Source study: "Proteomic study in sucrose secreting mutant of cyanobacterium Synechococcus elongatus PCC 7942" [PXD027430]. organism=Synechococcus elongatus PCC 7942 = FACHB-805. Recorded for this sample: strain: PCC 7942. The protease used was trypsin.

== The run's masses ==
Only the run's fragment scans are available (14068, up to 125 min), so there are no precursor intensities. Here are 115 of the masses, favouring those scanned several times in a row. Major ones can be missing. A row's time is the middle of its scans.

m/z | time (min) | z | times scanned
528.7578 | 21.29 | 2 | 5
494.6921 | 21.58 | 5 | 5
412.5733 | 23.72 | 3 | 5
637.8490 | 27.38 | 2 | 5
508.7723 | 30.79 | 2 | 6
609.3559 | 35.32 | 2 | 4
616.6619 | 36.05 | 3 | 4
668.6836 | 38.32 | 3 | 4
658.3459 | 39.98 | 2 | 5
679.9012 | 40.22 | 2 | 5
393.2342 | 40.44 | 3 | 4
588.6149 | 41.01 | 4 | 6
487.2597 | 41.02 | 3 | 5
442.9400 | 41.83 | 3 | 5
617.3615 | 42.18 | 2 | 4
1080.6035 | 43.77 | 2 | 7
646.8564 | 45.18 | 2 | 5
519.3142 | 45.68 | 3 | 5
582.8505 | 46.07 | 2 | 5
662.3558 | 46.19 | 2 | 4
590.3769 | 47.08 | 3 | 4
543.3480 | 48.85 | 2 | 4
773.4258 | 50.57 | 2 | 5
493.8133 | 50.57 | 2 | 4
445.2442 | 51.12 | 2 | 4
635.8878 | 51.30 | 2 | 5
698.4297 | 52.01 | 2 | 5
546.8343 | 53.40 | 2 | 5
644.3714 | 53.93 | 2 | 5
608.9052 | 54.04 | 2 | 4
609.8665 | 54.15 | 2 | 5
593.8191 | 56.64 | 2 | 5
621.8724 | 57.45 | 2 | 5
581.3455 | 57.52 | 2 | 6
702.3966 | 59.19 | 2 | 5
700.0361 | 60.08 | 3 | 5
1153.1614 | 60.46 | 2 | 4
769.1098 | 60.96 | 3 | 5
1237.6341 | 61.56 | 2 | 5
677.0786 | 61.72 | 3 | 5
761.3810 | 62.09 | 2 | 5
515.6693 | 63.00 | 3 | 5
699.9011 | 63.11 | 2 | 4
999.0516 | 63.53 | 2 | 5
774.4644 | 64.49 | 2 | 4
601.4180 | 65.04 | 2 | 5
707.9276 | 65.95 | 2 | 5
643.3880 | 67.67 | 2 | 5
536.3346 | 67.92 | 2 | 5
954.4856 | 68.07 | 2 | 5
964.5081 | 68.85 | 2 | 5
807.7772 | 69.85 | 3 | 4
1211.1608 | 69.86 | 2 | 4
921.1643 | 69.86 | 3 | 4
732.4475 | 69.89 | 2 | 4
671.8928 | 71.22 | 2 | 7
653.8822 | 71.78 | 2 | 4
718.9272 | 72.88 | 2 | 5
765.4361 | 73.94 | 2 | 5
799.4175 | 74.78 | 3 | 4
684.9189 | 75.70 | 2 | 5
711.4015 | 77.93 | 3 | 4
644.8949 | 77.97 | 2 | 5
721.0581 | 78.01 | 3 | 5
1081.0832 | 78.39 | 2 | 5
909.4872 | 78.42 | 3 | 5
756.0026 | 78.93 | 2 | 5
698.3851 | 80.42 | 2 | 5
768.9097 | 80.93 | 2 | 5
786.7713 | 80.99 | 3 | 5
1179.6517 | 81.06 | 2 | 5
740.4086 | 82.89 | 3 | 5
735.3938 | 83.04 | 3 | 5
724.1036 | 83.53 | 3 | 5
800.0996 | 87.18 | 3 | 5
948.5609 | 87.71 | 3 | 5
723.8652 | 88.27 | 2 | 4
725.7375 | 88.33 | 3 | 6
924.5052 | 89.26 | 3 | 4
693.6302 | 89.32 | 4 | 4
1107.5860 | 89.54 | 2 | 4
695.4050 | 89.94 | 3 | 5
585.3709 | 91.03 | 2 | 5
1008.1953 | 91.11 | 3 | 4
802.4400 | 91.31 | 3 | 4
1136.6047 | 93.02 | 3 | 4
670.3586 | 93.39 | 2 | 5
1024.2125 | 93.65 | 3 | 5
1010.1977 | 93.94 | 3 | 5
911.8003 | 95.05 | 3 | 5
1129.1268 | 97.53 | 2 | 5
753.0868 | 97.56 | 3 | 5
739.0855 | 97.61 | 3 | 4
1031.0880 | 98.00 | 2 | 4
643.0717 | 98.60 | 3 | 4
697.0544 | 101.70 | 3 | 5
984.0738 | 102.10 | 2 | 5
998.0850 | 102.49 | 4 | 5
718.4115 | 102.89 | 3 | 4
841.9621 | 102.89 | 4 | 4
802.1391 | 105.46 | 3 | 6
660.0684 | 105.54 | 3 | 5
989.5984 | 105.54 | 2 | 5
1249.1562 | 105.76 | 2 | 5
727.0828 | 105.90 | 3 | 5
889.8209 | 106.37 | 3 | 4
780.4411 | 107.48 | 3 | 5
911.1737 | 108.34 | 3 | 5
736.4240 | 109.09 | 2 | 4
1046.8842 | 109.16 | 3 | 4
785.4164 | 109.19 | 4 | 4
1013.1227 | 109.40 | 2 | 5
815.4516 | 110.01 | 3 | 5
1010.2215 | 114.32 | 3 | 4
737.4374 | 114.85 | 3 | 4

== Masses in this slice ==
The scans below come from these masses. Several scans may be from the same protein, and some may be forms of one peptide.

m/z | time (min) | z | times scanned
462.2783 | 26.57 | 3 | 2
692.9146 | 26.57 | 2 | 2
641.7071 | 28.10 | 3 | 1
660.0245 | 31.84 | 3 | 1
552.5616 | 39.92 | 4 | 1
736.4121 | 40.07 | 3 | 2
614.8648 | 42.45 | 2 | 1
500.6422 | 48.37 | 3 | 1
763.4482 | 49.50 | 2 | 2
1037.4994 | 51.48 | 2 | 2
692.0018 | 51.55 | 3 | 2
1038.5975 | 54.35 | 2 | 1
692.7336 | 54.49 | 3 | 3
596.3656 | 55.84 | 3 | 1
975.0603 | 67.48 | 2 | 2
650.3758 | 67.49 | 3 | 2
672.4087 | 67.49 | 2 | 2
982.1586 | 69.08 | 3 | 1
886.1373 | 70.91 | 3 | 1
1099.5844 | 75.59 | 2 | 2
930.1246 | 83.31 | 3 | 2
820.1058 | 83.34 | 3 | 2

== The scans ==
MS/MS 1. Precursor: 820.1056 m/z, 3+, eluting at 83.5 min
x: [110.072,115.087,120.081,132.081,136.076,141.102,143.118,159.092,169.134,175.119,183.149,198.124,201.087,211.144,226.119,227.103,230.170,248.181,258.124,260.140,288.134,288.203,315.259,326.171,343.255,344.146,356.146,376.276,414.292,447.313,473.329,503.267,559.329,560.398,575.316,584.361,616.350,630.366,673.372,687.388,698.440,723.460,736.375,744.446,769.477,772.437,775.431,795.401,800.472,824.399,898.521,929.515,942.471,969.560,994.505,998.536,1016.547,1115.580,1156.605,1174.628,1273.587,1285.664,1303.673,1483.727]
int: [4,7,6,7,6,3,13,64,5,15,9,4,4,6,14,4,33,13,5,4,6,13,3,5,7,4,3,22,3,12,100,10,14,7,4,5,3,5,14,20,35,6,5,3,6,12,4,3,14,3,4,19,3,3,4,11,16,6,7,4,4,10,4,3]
ID: (tmt)-ITDAGLESWTWAEAPQPK(tmt)
How sure: 99%
Matched peaks: 376.28 y1 +K(tmt), 473.33 y2 +P, 698.44 y4 +PQ, 769.48 y5 +A, 898.52 y6 +E, 969.56 y7 +A, 343.26 b1 +(tmt)-I, 559.33 b3 +TD, 630.37 b4 +A, 687.39 b5 +G, 800.47 b6 +L, 929.52 b7 +E, 1016.55 b8 +S, 1303.67 b10 +WT, 584.36 y3-17, 998.54 b8-18, 1285.66 b10-18, 315.26 a1, 198.12 internal PQ-28, 201.09 internal AE, 226.12 internal PQ, 258.12 internal WA, 260.14 internal WT-28, 288.13 internal WT, 159.09 imm. W, 230.17 intact tag

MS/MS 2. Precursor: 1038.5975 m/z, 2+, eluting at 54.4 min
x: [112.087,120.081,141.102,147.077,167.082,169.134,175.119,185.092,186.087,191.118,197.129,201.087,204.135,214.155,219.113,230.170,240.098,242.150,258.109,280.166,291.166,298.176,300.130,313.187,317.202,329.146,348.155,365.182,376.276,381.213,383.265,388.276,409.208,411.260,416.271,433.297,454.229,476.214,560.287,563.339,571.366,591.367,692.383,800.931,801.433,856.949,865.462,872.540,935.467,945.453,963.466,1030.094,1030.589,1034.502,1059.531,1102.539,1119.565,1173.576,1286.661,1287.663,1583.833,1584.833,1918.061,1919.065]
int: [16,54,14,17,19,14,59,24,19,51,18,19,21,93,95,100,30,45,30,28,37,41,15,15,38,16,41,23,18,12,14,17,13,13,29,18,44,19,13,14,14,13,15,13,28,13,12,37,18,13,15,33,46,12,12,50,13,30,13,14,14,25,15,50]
ID: (tmt)-SVFENEIRPALSAGK(tmt)
How sure: 99%
Matched peaks: 376.28 y1 +K(tmt), 433.30 y2 +G, 591.37 y4 +SA, 872.54 y7 +PAL, 571.37 y9^2+ +IR, 317.20 b1 +(tmt)-S, 416.27 b2 +V, 563.34 b3 +F, 692.38 b4 +E, 935.47 b6 +NE, 388.28 a2, 112.09 imm. R-17, 120.08 imm. F, 230.17 intact tag

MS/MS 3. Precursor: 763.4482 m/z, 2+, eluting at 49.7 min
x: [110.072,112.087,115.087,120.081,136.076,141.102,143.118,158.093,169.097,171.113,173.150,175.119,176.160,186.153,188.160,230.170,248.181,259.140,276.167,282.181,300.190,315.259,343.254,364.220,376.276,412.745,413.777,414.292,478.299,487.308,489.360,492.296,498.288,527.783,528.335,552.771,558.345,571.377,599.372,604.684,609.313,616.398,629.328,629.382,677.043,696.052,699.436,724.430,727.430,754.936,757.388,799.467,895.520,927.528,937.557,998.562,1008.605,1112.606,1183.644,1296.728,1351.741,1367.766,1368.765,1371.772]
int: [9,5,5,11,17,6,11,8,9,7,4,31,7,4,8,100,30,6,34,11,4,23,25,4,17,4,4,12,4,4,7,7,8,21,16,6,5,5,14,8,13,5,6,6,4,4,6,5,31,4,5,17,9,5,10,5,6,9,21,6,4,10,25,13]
ID: (tmt)-IANAQPALLETR
How sure: 99%
Matched peaks: 175.12 y1 +R, 276.17 y2 +T, 799.47 y7, 927.53 y8 +Q, 998.56 y9 +A, 1112.61 y10 +N, 1183.64 y11 +A, 343.25 b1 +(tmt)-I, 414.29 b2 +A, 528.34 b3 +N, 599.37 b4 +A, 727.43 b5 +Q, 895.52 b7 +PA, 1008.61 b8 +L, 158.09 y1-17, 259.14 y2-17, 315.26 a1, 571.38 a4, 699.44 a5, 754.94 prec-17^2+, 282.18 internal PAL, 112.09 imm. R-17, 230.17 intact tag

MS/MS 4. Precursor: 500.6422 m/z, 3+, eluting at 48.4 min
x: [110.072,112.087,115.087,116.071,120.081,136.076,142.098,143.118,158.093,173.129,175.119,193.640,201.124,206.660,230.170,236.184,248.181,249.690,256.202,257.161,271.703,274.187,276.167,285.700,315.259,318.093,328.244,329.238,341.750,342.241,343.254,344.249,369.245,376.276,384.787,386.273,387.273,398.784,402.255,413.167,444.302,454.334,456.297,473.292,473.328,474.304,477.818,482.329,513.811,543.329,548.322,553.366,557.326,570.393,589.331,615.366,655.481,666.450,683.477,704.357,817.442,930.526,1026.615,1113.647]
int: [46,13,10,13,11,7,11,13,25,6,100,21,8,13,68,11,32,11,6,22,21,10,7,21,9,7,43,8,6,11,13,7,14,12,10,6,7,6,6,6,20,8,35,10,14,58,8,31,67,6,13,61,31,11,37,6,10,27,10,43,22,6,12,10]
ID: (tmt)-RIAIIDDSIVR
How sure: 99%
Matched peaks: 175.12 y1 +R, 274.19 y2 +V, 387.27 y3 +I, 474.30 y4 +S, 589.33 y5 +D, 704.36 y6 +D, 817.44 y7 +I, 930.53 y8 +I, 386.27 b1 +(tmt)-R, 193.64 b1^2+, 570.39 b3 +IA, 285.70 b3^2+, 683.48 b4 +I, 342.24 b4^2+, 398.78 b5^2+ +I, 456.30 b6^2+ +D, 1026.62 b7 +D, 513.81 b7^2+, 1113.65 b8 +S, 557.33 b8^2+, 158.09 y1-17, 257.16 y2-17, 482.33 b2-17, 553.37 b3-17, 666.45 b4-17, 548.32 b8-18^2+, 655.48 a4, 173.13 internal SI-28, 201.12 internal SI, 318.09 internal DDS, 112.09 imm. R-17, 230.17 intact tag

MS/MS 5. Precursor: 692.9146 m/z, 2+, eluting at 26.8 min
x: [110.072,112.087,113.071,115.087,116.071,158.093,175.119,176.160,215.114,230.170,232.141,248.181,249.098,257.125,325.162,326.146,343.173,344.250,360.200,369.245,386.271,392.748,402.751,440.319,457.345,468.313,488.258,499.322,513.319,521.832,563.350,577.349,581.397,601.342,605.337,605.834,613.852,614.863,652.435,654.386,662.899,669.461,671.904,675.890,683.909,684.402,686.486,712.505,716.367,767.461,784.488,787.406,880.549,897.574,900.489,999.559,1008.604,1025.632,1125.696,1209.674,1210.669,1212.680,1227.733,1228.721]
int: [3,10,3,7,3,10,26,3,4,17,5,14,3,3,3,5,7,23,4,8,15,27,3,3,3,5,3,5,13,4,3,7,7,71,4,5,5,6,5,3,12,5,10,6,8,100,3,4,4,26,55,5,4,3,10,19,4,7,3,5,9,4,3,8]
ID: (tmt)-RVLADIQQGR
How sure: 99%
Matched peaks: 175.12 y1 +R, 232.14 y2 +G, 360.20 y3 +Q, 488.26 y4 +Q, 601.34 y5 +I, 716.37 y6 +D, 787.41 y7 +A, 900.49 y8 +L, 999.56 y9 +V, 386.27 b1 +(tmt)-R, 669.46 b4 +VLA, 784.49 b5 +D, 392.75 b5^2+, 897.57 b6 +I, 1025.63 b7 +Q, 513.32 b7^2+, 577.35 b8^2+ +Q, 158.09 y1-17, 215.11 y2-17, 343.17 y3-17, 468.31 b2-17, 581.40 b3-17, 652.44 b4-17, 767.46 b5-17, 880.55 b6-17, 1008.60 b7-17, 457.35 a2, 683.91 prec-18^2+, 684.40 prec-17^2+, 257.13 internal QQ, 112.09 imm. R-17, 230.17 intact tag

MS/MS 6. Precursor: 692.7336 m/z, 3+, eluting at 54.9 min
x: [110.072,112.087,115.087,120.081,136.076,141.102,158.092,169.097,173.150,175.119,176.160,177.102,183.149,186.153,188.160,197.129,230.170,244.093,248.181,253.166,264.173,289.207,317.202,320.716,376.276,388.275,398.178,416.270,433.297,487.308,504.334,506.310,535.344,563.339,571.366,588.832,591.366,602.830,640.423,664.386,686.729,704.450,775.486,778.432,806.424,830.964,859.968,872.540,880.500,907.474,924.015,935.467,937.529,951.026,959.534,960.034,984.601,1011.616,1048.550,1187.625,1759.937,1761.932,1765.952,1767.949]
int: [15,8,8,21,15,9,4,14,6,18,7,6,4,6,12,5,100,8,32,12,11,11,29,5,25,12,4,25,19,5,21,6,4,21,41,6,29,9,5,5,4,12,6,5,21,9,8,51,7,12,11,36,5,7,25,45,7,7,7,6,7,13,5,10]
The same neutral mass as scan 2, at another charge. Recurring here: scan 2's b2, b3, b6, y1, y2, y4, y7 and y9^2+.
ID: (tmt)-SVFENEIRPALSAGK(tmt)
How sure: 99%
Matched peaks: 376.28 y1 +K(tmt), 433.30 y2 +G, 504.33 y3 +A, 591.37 y4 +S, 704.45 y5 +L, 775.49 y6 +A, 872.54 y7 +P, 571.37 y9^2+ +IR, 830.96 y13^2+, 880.50 y14^2+ +V, 317.20 b1 +(tmt)-S, 416.27 b2 +V, 563.34 b3 +F, 806.42 b5 +EN, 935.47 b6 +E, 1048.55 b7 +I, 602.83 b8^2+ +R, 487.31 y3-17, 1011.62 y8-17, 506.31 y8-17^2+, 1187.63 b8-17, 289.21 a1, 388.28 a2, 535.34 a3, 778.43 a5, 907.47 a6, 686.73 prec-18^3+, 141.10 internal PA-28, 169.10 internal PA, 244.09 internal EN, 112.09 imm. R-17, 120.08 imm. F, 230.17 intact tag

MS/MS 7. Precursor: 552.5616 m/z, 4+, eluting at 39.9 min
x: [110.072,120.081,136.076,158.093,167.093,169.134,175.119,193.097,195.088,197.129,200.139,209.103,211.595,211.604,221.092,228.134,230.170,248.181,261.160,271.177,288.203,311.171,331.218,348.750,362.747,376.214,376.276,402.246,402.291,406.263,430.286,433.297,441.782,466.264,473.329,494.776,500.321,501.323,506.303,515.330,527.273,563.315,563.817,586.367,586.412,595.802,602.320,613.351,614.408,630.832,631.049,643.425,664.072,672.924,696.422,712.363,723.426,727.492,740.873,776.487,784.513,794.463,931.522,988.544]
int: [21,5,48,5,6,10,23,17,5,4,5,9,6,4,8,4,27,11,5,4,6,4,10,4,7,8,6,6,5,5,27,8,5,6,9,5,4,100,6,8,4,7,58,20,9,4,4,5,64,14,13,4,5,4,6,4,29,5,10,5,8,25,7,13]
ID: (tmt)-TVAIIGYGSQGHAHALNLR
How sure: 99%
Matched peaks: 175.12 y1 +R, 288.20 y2 +L, 402.25 y3 +N, 515.33 y4 +L, 586.37 y5 +A, 723.43 y6 +H, 794.46 y7 +A, 931.52 y8 +H, 466.26 y8^2+, 988.54 y9 +G, 494.78 y9^2+, 602.32 y11^2+ +SQ, 630.83 y12^2+ +G, 712.36 y13^2+ +Y, 740.87 y14^2+ +G, 331.22 b1 +(tmt)-T, 430.29 b2 +V, 501.32 b3 +A, 614.41 b4 +I, 727.49 b5 +I, 784.51 b6 +G, 158.09 y1-17, 271.18 y2-17, 402.29 a2, 473.33 a3, 586.41 a4, 167.09 internal GH-28, 193.10 internal GY-28, 195.09 internal GH, 200.14 internal LN-28, 209.10 internal HA, 221.09 internal GY, 228.13 internal LN, 110.07 imm. H, 136.08 imm. Y, 230.17 intact tag

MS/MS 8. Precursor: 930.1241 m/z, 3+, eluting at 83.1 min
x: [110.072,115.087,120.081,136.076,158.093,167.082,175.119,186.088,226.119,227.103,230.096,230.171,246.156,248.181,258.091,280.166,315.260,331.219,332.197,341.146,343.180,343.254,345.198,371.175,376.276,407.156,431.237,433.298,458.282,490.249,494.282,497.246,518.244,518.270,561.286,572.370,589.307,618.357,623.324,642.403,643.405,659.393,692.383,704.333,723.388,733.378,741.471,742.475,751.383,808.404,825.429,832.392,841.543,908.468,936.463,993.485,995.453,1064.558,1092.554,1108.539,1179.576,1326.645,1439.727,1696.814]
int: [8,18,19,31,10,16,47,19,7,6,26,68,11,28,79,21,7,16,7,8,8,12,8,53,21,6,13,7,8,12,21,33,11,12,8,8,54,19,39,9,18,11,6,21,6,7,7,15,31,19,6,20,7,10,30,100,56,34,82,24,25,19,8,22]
ID: (tmt)-TYEQGQGVPC(cam)LFAIYQDASGQAR
How sure: 99%
Matched peaks: 175.12 y1 +R, 246.16 y2 +A, 431.24 y4 +GQ, 518.27 y5 +S, 589.31 y6 +A, 704.33 y7 +D, 832.39 y8 +Q, 995.45 y9 +Y, 1108.54 y10 +I, 1179.58 y11 +A, 1326.65 y12 +F, 1439.73 y13 +L, 1696.81 y15 +PC(cam), 331.22 b1 +(tmt)-T, 494.28 b2 +Y, 623.32 b3 +E, 751.38 b4 +Q, 808.40 b5 +G, 936.46 b6 +Q, 993.49 b7 +G, 1092.55 b8 +V, 158.09 y1-17, 733.38 b4-18, 723.39 a4, 908.47 a6, 1064.56 a8, 186.09 internal QG, 230.10 internal PC(cam)-28, 258.09 internal PC(cam), 332.20 internal LFA, 371.18 internal PC(cam)L, 407.16 internal YQD, 518.24 internal PC(cam)LF, 120.08 imm. F, 136.08 imm. Y, 230.17 intact tag

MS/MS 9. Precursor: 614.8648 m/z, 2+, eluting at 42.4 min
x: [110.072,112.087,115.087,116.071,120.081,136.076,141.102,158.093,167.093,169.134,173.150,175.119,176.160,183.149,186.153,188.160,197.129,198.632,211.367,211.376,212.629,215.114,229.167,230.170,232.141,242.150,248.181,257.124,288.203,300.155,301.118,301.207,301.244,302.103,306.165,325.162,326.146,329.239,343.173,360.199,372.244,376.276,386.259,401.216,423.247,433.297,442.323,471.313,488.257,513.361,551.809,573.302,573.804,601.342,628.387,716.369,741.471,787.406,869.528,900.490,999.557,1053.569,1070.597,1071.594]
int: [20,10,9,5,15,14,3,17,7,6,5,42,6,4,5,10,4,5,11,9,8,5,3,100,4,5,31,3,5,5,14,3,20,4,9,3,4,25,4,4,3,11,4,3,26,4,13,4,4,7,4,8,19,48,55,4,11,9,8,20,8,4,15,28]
Relative to scan 5, the neutral mass is about 156.10 Da lighter. Recurring here: that scan's y1, y2, y3, y4, y5, y6, y7 and y8. Moved by the same mass: scan 5's b4 to 513.36 (b3 here), b5 to 628.39 (b4 here), b6 to 741.47 (b5 here), b7 to 869.53 (b6 here).
ID: (tmt)-VLADIQQGR
How sure: 99%
Matched peaks: 175.12 y1 +R, 232.14 y2 +G, 360.20 y3 +Q, 488.26 y4 +Q, 601.34 y5 +I, 716.37 y6 +D, 787.41 y7 +A, 900.49 y8 +L, 329.24 b1 +(tmt)-V, 442.32 b2 +L, 513.36 b3 +A, 628.39 b4 +D, 741.47 b5 +I, 869.53 b6 +Q, 158.09 y1-17, 215.11 y2-17, 343.17 y3-17, 301.24 a1, 300.16 internal LAD, 112.09 imm. R-17, 230.17 intact tag

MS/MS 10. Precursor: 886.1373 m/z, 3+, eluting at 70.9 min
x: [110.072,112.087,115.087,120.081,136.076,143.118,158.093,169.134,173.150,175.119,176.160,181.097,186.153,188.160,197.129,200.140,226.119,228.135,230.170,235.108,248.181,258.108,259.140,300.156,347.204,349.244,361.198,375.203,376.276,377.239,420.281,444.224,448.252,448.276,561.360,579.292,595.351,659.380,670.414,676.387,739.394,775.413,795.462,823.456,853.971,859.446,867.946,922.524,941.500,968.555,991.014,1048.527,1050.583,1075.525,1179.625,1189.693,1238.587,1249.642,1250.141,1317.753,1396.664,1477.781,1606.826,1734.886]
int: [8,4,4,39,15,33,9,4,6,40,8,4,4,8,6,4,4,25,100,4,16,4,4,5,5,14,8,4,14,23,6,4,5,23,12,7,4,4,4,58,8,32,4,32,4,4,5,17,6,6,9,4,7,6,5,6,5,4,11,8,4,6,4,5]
ID: (tmt)-FALDFVQEC(cam)GAGK(tmt)PVMTATR
How sure: 99%
Matched peaks: 175.12 y1 +R, 347.20 y3 +AT, 448.25 y4 +T, 579.29 y5 +M, 775.41 y7 +PV, 1189.69 y9 +GK(tmt), 595.35 y9^2+, 1317.75 y11 +GA, 659.38 y11^2+, 1477.78 y12 +C(cam), 739.39 y12^2+, 1606.83 y13 +E, 1734.89 y14 +Q, 867.95 y14^2+, 991.01 y16^2+ +FV, 1048.53 y17^2+ +D, 377.24 b1 +(tmt)-F, 448.28 b2 +A, 561.36 b3 +L, 676.39 b4 +D, 823.46 b5 +F, 922.52 b6 +V, 1050.58 b7 +Q, 1179.63 b8 +E, 941.50 b13^2+, 158.09 y1-17, 259.14 y2-17, 349.24 a1, 420.28 a2, 795.46 a5, 169.13 internal PV-28, 197.13 internal PV, 200.14 internal VQ-28, 228.14 internal VQ, 258.11 internal QE, 300.16 internal ALD, 375.20 internal FVQ, 112.09 imm. R-17, 120.08 imm. F, 230.17 intact tag

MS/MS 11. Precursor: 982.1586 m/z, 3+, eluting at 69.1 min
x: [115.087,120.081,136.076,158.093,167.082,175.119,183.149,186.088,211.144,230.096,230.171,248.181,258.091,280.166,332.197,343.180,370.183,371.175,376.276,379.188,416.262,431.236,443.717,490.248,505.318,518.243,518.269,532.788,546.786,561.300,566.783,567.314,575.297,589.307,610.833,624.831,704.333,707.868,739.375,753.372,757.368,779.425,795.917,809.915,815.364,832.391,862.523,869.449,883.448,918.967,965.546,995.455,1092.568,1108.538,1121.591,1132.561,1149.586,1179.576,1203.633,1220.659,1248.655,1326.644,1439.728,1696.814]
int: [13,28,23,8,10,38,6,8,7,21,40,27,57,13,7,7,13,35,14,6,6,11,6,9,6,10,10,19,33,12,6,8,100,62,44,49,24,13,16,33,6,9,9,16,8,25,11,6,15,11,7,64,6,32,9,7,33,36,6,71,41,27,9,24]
Relative to scan 8, the neutral mass is about 156.10 Da heavier. Recurring here: that scan's y7, y8, y9, y10, y11, y12, y13 and y15. Shifted by that mass: scan 8's b3 to 779.43 (b4 here), b6 to 1092.57 (b7 here), b7 to 1149.59 (b8 here), b8 to 1248.66 (b9 here).
ID: (tmt)-RTYEQGQGVPC(cam)LFAIYQDASGQAR
How sure: 99%
Matched peaks: 175.12 y1 +R, 431.24 y4 +GQA, 518.27 y5 +S, 589.31 y6 +A, 704.33 y7 +D, 832.39 y8 +Q, 995.46 y9 +Y, 1108.54 y10 +I, 1179.58 y11 +A, 1326.64 y12 +F, 1439.73 y13 +L, 1696.81 y15 +PC(cam), 779.43 b4, 1092.57 b7 +QGQ, 546.79 b7^2+, 1149.59 b8 +G, 575.30 b8^2+, 1248.66 b9 +V, 624.83 b9^2+, 753.37 b11^2+ +PC(cam), 809.92 b12^2+ +L, 883.45 b13^2+ +F, 918.97 b14^2+ +A, 158.09 y1-17, 815.36 y8-17, 1132.56 b8-17, 566.78 b8-17^2+, 1121.59 a8, 1220.66 a9, 186.09 internal QG, 230.10 internal PC(cam)-28, 258.09 internal PC(cam), 332.20 internal LFA, 371.18 internal PC(cam)L, 518.24 internal PC(cam)LF, 120.08 imm. F, 136.08 imm. Y, 230.17 intact tag

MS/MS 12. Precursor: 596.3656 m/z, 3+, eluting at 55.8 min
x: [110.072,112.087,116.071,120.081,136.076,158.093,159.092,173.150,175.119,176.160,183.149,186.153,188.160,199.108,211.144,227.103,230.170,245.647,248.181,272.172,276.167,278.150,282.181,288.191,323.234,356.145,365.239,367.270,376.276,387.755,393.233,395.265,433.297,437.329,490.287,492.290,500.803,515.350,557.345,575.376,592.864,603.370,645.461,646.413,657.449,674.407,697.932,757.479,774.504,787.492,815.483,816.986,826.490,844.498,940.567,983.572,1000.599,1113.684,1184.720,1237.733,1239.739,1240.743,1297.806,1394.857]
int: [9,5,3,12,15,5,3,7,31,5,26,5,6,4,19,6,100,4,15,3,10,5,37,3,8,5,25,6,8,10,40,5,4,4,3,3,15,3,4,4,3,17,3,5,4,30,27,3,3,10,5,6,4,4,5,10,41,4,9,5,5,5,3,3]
ID: (tmt)-YPIAIPEEIK(tmt)R
How sure: 99%
Matched peaks: 175.12 y1 +R, 645.46 y3 +IK(tmt), 323.23 y3^2+, 774.50 y4 +E, 387.76 y4^2+, 1000.60 y6 +PE, 500.80 y6^2+, 1113.68 y7 +I, 557.35 y7^2+, 1184.72 y8 +A, 592.86 y8^2+, 1297.81 y9 +I, 1394.86 y10 +P, 697.93 y10^2+, 393.23 b1 +(tmt)-Y, 490.29 b2 +P, 603.37 b3 +I, 674.41 b4 +A, 787.49 b5 +I, 158.09 y1-17, 515.35 y2-17, 757.48 y4-17, 983.57 y6-17, 492.29 y6-17^2+, 365.24 a1, 575.38 a3, 646.41 a4, 183.15 internal PI-28, 199.11 internal PE-28, 211.14 internal PI, 227.10 internal PE, 282.18 internal PIA, 356.15 internal PEE, 395.27 internal PIAI, 826.49 internal PEEIK(tmt), 112.09 imm. R-17, 136.08 imm. Y, 230.17 intact tag

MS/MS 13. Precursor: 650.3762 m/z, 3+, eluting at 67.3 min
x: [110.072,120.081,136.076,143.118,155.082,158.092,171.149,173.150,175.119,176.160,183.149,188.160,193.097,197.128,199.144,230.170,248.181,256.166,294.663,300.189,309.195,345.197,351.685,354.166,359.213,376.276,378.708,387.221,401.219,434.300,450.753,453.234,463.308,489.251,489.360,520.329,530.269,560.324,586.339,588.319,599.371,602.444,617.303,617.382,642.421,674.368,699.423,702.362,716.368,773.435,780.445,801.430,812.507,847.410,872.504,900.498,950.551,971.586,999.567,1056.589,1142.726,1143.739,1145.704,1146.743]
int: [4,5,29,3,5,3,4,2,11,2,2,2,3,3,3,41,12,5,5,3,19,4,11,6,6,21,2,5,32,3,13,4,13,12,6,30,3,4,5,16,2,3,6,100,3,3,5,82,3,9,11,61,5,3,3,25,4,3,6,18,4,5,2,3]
ID: (tmt)-DSGVNVVVGLYPGSK(tmt)
How sure: 99%
Matched peaks: 376.28 y1 +K(tmt), 463.31 y2 +S, 520.33 y3 +G, 617.38 y4 +P, 309.20 y4^2+, 780.45 y5 +Y, 950.55 y7 +GL, 345.20 b1 +(tmt)-D, 489.25 b3 +SG, 588.32 b4 +V, 702.36 b5 +N, 801.43 b6 +V, 900.50 b7 +V, 999.57 b8 +V, 1056.59 b9 +G, 599.37 y4-18, 300.19 y4-18^2+, 560.32 a4, 674.37 a5, 773.44 a6, 872.50 a7, 155.08 internal PG, 171.15 internal VV-28, 199.14 internal VV, 256.17 internal VVG, 136.08 imm. Y, 230.17 intact tag

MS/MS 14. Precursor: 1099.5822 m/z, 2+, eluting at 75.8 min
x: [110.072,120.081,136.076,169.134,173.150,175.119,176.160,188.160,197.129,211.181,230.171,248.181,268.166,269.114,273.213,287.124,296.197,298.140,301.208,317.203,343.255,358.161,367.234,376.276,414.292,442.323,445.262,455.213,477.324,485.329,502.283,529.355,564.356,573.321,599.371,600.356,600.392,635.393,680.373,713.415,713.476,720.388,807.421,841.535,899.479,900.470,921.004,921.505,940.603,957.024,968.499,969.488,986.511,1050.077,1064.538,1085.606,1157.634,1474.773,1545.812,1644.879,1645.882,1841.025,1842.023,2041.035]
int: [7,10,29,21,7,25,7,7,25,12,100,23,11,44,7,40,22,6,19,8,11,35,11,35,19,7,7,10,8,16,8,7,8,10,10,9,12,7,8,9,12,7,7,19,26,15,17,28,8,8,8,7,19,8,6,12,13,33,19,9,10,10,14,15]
ID: (tmt)-SQGAFSLTIGTPEALYGTR
How sure: 90%
Matched peaks: 175.12 y1 +R, 680.37 y6, 1064.54 y10, 317.20 b1 +(tmt)-S, 445.26 b2 +Q, 502.28 b3 +G, 573.32 b4 +A, 720.39 b5 +F, 807.42 b6 +S, 120.08 imm. F, 136.08 imm. Y, 230.17 intact tag

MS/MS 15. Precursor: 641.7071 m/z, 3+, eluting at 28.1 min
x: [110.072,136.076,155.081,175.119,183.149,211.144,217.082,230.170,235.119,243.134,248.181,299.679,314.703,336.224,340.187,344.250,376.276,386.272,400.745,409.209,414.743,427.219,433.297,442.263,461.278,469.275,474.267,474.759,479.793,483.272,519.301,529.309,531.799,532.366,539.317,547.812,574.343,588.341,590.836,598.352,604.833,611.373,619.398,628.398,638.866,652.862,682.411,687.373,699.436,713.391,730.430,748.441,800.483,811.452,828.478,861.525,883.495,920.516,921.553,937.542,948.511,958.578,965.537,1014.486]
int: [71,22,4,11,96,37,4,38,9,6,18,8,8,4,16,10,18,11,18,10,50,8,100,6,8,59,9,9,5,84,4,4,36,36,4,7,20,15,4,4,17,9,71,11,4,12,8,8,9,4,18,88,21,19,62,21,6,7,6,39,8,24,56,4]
ID: (tmt)-RLEAEHPIESVGK(tmt)
How sure: 99%
Matched peaks: 376.28 y1 +K(tmt), 433.30 y2 +G, 532.37 y3 +V, 619.40 y4 +S, 748.44 y5 +E, 861.53 y6 +I, 958.58 y7 +P, 479.79 y7^2+, 386.27 b1 +(tmt)-R, 628.40 b3 +LE, 314.70 b3^2+, 699.44 b4 +A, 828.48 b5 +E, 414.74 b5^2+, 965.54 b6 +H, 483.27 b6^2+, 531.80 b7^2+ +P, 588.34 b8^2+ +I, 652.86 b9^2+ +E, 730.43 y5-18, 539.32 y8-18^2+, 611.37 b3-17, 682.41 b4-17, 811.45 b5-17, 948.51 b6-17, 474.27 b6-18^2+, 474.76 b6-17^2+, 687.37 b10-18^2+, 800.48 a5, 937.54 a6, 183.15 internal PI-28, 211.14 internal PI, 217.08 internal ES, 235.12 internal HP, 243.13 internal LE, 340.19 internal PIE, 427.22 internal PIES, 110.07 imm. H, 230.17 intact tag

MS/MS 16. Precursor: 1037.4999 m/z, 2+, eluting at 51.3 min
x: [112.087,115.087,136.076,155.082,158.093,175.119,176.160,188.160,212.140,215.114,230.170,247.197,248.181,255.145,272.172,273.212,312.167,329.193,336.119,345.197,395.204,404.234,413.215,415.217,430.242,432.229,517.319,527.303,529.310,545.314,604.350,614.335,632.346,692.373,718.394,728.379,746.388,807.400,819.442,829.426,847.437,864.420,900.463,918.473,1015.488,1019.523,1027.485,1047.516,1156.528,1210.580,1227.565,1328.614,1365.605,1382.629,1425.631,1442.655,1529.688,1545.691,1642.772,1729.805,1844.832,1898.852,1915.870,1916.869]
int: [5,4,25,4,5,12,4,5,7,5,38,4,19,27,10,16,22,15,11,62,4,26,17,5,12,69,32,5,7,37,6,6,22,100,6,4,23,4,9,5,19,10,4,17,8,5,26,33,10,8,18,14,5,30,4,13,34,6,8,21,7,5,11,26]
ID: (tmt)-DSISNTAEYGDYVTGPR
How sure: 99%
Matched peaks: 175.12 y1 +R, 272.17 y2 +P, 329.19 y3 +G, 430.24 y4 +T, 529.31 y5 +V, 692.37 y6 +Y, 807.40 y7 +D, 864.42 y8 +G, 1027.49 y9 +Y, 1156.53 y10 +E, 1227.57 y11 +A, 1328.61 y12 +T, 1442.66 y13 +N, 1529.69 y14 +S, 1642.77 y15 +I, 1729.81 y16 +S, 345.20 b1 +(tmt)-D, 432.23 b2 +S, 545.31 b3 +I, 632.35 b4 +S, 746.39 b5 +N, 847.44 b6 +T, 918.47 b7 +A, 1047.52 b8 +E, 1210.58 b9 +Y, 1382.63 b11 +GD, 1545.69 b12 +Y, 158.09 y1-17, 255.15 y2-17, 312.17 y3-17, 413.22 y4-17, 1425.63 y13-17, 527.30 b3-18, 614.34 b4-18, 728.38 b5-18, 829.43 b6-18, 900.46 b7-18, 1365.61 b11-17, 404.23 a2, 517.32 a3, 604.35 a4, 718.39 a5, 819.44 a6, 1019.52 a8, 155.08 internal GP, 336.12 internal YGD, 112.09 imm. R-17, 136.08 imm. Y, 230.17 intact tag

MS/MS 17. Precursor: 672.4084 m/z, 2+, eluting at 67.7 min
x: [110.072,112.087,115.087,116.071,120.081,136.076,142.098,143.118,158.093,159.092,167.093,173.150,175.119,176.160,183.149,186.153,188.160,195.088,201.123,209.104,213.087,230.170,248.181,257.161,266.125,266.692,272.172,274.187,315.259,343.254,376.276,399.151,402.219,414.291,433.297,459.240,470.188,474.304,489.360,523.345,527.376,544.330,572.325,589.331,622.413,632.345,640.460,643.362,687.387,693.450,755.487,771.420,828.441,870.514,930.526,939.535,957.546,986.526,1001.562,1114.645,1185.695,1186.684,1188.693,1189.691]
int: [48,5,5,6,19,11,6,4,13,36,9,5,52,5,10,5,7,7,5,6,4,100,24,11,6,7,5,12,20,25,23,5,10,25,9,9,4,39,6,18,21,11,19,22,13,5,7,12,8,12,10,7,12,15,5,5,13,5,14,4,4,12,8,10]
Compared with scan 4, the neutral mass is about 156.10 Da lighter. Recurring here: scan 4's y1, y2, y4, y5 and y8. Shifted by that mass: that scan's b3 to 414.29 (b2 here), b4 to 527.38 (b3 here), b7 to 870.51 (b6 here), b8 to 957.55 (b7 here).
ID: (tmt)-IAIIDDSIVR
How sure: 99%
Matched peaks: 175.12 y1 +R, 274.19 y2 +V, 474.30 y4 +SI, 589.33 y5 +D, 930.53 y8 +IID, 1001.56 y9 +A, 343.25 b1 +(tmt)-I, 414.29 b2 +A, 527.38 b3 +I, 640.46 b4 +I, 755.49 b5 +D, 870.51 b6 +D, 957.55 b7 +S, 158.09 y1-17, 257.16 y2-17, 939.54 b7-18, 315.26 a1, 112.09 imm. R-17, 230.17 intact tag

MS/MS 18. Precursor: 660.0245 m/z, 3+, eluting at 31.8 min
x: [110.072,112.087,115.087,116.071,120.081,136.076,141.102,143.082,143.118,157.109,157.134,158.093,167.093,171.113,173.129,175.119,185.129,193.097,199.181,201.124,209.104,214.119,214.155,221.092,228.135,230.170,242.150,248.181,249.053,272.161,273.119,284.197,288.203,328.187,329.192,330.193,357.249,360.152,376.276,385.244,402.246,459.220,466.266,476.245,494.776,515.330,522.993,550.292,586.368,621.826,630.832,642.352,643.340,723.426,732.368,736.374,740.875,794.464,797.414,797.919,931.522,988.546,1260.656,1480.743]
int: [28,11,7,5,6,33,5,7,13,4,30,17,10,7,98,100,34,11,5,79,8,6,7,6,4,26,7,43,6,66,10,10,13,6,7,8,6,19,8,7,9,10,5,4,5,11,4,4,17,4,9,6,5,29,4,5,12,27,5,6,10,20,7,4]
Against scan 7, this peptide measures about 229.17 Da lighter. Recurring here: scan 7's y6, y7, y8, y8^2+, y9, y9^2+, y12^2+ and y14^2+. Moved by the same mass: that scan's b2 to 201.12, b3 to 272.16, b4 to 385.24.
ID: TVAIIGYGSQGHAHALNLR
How sure: 99%
Matched peaks: 175.12 y1 +R, 288.20 y2 +L, 402.25 y3 +N, 515.33 y4 +L, 586.37 y5 +A, 723.43 y6 +H, 794.46 y7 +A, 931.52 y8 +H, 466.27 y8^2+, 988.55 y9 +G, 494.78 y9^2+, 1260.66 y12 +GSQ, 630.83 y12^2+, 1480.74 y14 +GY, 740.88 y14^2+, 797.41 y15^2+ +I, 201.12 b2 +TV, 272.16 b3 +A, 385.24 b4 +I, 732.37 b15^2+, 157.11 y1-18, 158.09 y1-17, 550.29 y10-17^2+, 621.83 y12-18^2+, 173.13 a2, 357.25 a4, 143.12 internal VA-28, 157.13 internal AI-28, 171.11 internal VA, 185.13 internal AI, 193.10 internal GY-28, 209.10 internal HA, 221.09 internal GY, 228.14 internal LN, 273.12 internal GSQ, 284.20 internal VAI, 110.07 imm. H, 112.09 imm. R-17, 136.08 imm. Y, 797.92 y15^2+ isotope

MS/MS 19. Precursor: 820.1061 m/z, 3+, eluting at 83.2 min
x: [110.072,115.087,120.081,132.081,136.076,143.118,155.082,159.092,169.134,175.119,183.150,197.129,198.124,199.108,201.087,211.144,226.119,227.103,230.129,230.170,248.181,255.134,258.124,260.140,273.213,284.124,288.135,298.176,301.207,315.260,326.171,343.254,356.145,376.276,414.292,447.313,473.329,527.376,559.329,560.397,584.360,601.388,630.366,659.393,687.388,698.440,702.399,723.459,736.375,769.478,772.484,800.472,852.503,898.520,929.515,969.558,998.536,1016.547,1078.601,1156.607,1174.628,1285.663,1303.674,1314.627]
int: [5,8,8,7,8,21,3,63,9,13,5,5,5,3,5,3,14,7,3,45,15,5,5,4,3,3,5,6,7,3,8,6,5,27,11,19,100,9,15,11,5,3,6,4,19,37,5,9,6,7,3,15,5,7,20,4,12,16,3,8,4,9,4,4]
The same precursor as scan 1 and at about the same time. Shared peaks include scan 1's b8, b10, y1, y2, y4, y5, y6 and y7.
ID: (tmt)-ITDAGLESWTWAEAPQPK(tmt)
How sure: 99%
Matched peaks: 376.28 y1 +K(tmt), 473.33 y2 +P, 601.39 y3 +Q, 698.44 y4 +P, 769.48 y5 +A, 898.52 y6 +E, 969.56 y7 +A, 343.25 b1 +(tmt)-I, 559.33 b3 +TD, 630.37 b4 +A, 687.39 b5 +G, 800.47 b6 +L, 929.52 b7 +E, 1016.55 b8 +S, 1303.67 b10 +WT, 584.36 y3-17, 998.54 b8-18, 1285.66 b10-18, 315.26 a1, 659.39 a5, 198.12 internal PQ-28, 201.09 internal AE, 226.12 internal PQ, 230.13 internal WA-28, 258.12 internal WA, 260.14 internal WT-28, 288.14 internal WT, 159.09 imm. W, 230.17 intact tag

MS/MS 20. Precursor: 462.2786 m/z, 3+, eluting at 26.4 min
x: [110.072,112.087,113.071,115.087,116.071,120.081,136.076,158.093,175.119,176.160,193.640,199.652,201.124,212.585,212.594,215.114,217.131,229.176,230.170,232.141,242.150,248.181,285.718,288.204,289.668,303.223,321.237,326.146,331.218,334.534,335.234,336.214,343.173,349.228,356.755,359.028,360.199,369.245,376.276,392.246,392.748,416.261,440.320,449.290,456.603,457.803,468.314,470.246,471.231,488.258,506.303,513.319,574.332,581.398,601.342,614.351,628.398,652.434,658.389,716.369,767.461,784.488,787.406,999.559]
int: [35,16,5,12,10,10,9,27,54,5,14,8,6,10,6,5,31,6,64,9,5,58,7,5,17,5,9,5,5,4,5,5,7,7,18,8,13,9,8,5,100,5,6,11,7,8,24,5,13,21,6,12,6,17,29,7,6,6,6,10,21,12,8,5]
Same neutral mass as scan 5, in a different charge state and at about the same time. Shared peaks include that scan's y1, y2, y3, y4, y5, y6, y7 and y9.
ID: (tmt)-RVLADIQQGR
How sure: 99%
Matched peaks: 175.12 y1 +R, 232.14 y2 +G, 360.20 y3 +Q, 488.26 y4 +Q, 601.34 y5 +I, 716.37 y6 +D, 787.41 y7 +A, 999.56 y9 +VL, 193.64 b1^2+ +(tmt)-R, 335.23 b4^2+ +VLA, 784.49 b5 +D, 392.75 b5^2+, 449.29 b6^2+ +I, 513.32 b7^2+ +Q, 158.09 y1-17, 215.11 y2-17, 343.17 y3-17, 470.25 y4-18, 471.23 y4-17, 468.31 b2-17, 581.40 b3-17, 652.43 b4-17, 767.46 b5-17, 456.60 prec-17^3+, 242.15 internal IQ, 112.09 imm. R-17, 230.17 intact tag

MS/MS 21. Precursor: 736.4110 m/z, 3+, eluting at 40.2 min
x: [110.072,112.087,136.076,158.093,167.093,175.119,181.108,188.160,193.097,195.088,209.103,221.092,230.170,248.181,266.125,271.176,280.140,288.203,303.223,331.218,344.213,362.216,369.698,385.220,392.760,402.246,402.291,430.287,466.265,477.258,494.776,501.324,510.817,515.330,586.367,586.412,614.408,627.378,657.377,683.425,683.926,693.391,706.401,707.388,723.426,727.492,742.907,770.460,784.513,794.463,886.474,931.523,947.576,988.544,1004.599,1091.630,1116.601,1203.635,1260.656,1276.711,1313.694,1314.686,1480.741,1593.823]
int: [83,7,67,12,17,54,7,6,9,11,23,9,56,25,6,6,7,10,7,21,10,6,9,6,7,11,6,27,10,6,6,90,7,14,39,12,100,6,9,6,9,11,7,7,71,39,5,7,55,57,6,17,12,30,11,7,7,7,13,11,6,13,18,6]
Same neutral mass as scan 7, in a different charge state and at about the same time. Shared peaks include that scan's y4, y5, y6, y7, y8, y8^2+, y9 and y9^2+.
ID: (tmt)-TVAIIGYGSQGHAHALNLR
How sure: 99%
Matched peaks: 175.12 y1 +R, 288.20 y2 +L, 402.25 y3 +N, 515.33 y4 +L, 586.37 y5 +A, 723.43 y6 +H, 362.22 y6^2+, 794.46 y7 +A, 931.52 y8 +H, 466.27 y8^2+, 988.54 y9 +G, 494.78 y9^2+, 1116.60 y10 +Q, 1203.64 y11 +S, 1260.66 y12 +G, 1480.74 y14 +GY, 1593.82 y15 +I, 331.22 b1 +(tmt)-T, 430.29 b2 +V, 501.32 b3 +A, 614.41 b4 +I, 727.49 b5 +I, 784.51 b6 +G, 947.58 b7 +Y, 1004.60 b8 +G, 1091.63 b9 +S, 1276.71 b11 +QG, 707.39 b12^2+ +H, 742.91 b13^2+ +A, 158.09 y1-17, 271.18 y2-17, 385.22 y3-17, 706.40 y6-17, 303.22 a1, 402.29 a2, 586.41 a4, 167.09 internal GH-28, 181.11 internal HA-28, 193.10 internal GY-28, 195.09 internal GH, 209.10 internal HA, 221.09 internal GY, 266.13 internal GHA, 280.14 internal AHA, 110.07 imm. H, 112.09 imm. R-17, 136.08 imm. Y, 230.17 intact tag

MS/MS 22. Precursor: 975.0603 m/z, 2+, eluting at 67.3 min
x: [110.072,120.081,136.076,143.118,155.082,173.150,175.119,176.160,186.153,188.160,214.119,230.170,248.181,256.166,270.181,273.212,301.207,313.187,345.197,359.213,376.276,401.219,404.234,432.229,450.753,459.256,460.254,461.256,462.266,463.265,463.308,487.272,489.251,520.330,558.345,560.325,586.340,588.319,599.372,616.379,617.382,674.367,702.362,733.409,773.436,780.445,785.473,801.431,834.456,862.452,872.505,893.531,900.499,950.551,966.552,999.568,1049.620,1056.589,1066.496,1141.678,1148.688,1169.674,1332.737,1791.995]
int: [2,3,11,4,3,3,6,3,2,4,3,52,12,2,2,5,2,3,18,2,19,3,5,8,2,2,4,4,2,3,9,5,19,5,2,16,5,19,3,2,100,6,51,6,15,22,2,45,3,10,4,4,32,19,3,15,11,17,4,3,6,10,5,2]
The same neutral mass as scan 13, in a different charge state and at about the same time. Shared peaks include that scan's b8, b9, y1, y2, y3, y4, y5 and y7.
ID: (tmt)-DSGVNVVVGLYPGSK(tmt)
How sure: 99%
Matched peaks: 376.28 y1 +K(tmt), 463.31 y2 +S, 520.33 y3 +G, 617.38 y4 +P, 780.45 y5 +Y, 893.53 y6 +L, 950.55 y7 +G, 1049.62 y8 +V, 1148.69 y9 +V, 345.20 b1 +(tmt)-D, 432.23 b2 +S, 489.25 b3 +G, 588.32 b4 +V, 702.36 b5 +N, 801.43 b6 +V, 900.50 b7 +V, 999.57 b8 +V, 1056.59 b9 +G, 1169.67 b10 +L, 1332.74 b11 +Y, 599.37 y4-18, 404.23 a2, 461.26 a3, 560.33 a4, 674.37 a5, 773.44 a6, 872.51 a7, 1141.68 a10, 966.55 prec-17^2+, 155.08 internal PG, 214.12 internal VN, 256.17 internal VVG, 270.18 internal VGL, 313.19 internal VNV, 136.08 imm. Y, 230.17 intact tag

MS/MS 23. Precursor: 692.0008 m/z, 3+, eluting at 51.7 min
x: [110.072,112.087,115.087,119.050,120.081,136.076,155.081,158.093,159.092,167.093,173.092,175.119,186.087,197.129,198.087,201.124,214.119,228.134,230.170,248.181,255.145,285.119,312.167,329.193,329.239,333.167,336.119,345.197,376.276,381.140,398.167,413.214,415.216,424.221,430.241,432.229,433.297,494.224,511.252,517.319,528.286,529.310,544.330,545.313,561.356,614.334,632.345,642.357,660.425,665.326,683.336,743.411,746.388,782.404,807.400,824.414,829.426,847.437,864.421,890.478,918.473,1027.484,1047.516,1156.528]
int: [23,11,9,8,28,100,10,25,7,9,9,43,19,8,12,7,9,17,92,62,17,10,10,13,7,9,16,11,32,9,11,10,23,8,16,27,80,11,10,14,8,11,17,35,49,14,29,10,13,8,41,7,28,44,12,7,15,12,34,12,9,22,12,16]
The same neutral mass as scan 16, in a different charge state and at about the same time. The peaks in common include that scan's y1, y3, y4, y5, y7, y8, y9 and y10.
ID: (tmt)-DSISNTAEYGDYVTGPR
How sure: 99%
Matched peaks: 175.12 y1 +R, 329.19 y3 +GP, 430.24 y4 +T, 529.31 y5 +V, 807.40 y7 +DY, 864.42 y8 +G, 1027.48 y9 +Y, 1156.53 y10 +E, 345.20 b1 +(tmt)-D, 432.23 b2 +S, 545.31 b3 +I, 632.35 b4 +S, 746.39 b5 +N, 847.44 b6 +T, 918.47 b7 +A, 1047.52 b8 +E, 158.09 y1-17, 255.15 y2-17, 312.17 y3-17, 413.21 y4-17, 614.33 b4-18, 829.43 b6-18, 517.32 a3, 890.48 a7, 155.08 internal GP, 173.09 internal TA, 201.12 internal SI, 336.12 internal YGD, 112.09 imm. R-17, 136.08 imm. Y, 230.17 intact tag

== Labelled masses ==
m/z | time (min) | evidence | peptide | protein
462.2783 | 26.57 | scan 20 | (tmt)-RVLADIQQGR | ilvC
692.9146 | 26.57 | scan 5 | (tmt)-RVLADIQQGR | ilvC
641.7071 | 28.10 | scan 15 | (tmt)-RLEAEHPIESVGK(tmt) | ilvC
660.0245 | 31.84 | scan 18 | TVAIIGYGSQGHAHALNLR | ilvC
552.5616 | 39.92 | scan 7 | (tmt)-TVAIIGYGSQGHAHALNLR | ilvC
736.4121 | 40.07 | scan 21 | (tmt)-TVAIIGYGSQGHAHALNLR | ilvC
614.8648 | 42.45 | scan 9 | (tmt)-VLADIQQGR | ilvC
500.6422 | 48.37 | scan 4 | (tmt)-RIAIIDDSIVR | purF
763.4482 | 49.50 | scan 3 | (tmt)-IANAQPALLETR | purF
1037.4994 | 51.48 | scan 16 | (tmt)-DSISNTAEYGDYVTGPR | ilvC
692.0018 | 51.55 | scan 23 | (tmt)-DSISNTAEYGDYVTGPR | ilvC
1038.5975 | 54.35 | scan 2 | (tmt)-SVFENEIRPALSAGK(tmt) | ilvC
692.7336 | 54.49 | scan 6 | (tmt)-SVFENEIRPALSAGK(tmt) | ilvC
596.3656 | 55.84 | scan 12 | (tmt)-YPIAIPEEIK(tmt)R | purF
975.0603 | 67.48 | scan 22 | (tmt)-DSGVNVVVGLYPGSK(tmt) | ilvC
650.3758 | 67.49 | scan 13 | (tmt)-DSGVNVVVGLYPGSK(tmt) | ilvC
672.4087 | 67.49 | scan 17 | (tmt)-IAIIDDSIVR | purF
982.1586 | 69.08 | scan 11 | (tmt)-RTYEQGQGVPC(cam)LFAIYQDASGQAR | ilvC
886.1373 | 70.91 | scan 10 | (tmt)-FALDFVQEC(cam)GAGK(tmt)PVMTATR | ilvC
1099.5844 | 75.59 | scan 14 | (tmt)-SQGAFSLTIGTPEALYGTR | purF
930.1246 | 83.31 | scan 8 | (tmt)-TYEQGQGVPC(cam)LFAIYQDASGQAR | ilvC
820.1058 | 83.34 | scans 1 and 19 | (tmt)-ITDAGLESWTWAEAPQPK(tmt) | purF

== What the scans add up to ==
- Scans 1, 3, 4, 12, 14, 17 and 19: 6 peptides of Amidophosphoribosyltransferase (purF, Q55038). These scans cover residues 108-119, 182-200, 249-266, 372-382 and 473-483 of its 493 residues.
- Scans 2, 5, 6, 7, 8, 9, 10, 11, 13, 15, 16, 18, 20, 21, 22 and 23: 10 peptides of Ketol-acid reductoisomerase (NADP(+)) (ilvC, Q31MY7). These scans cover residues 19-52, 88-102, 139-162, 249-265 and 277-319 of its 330 residues.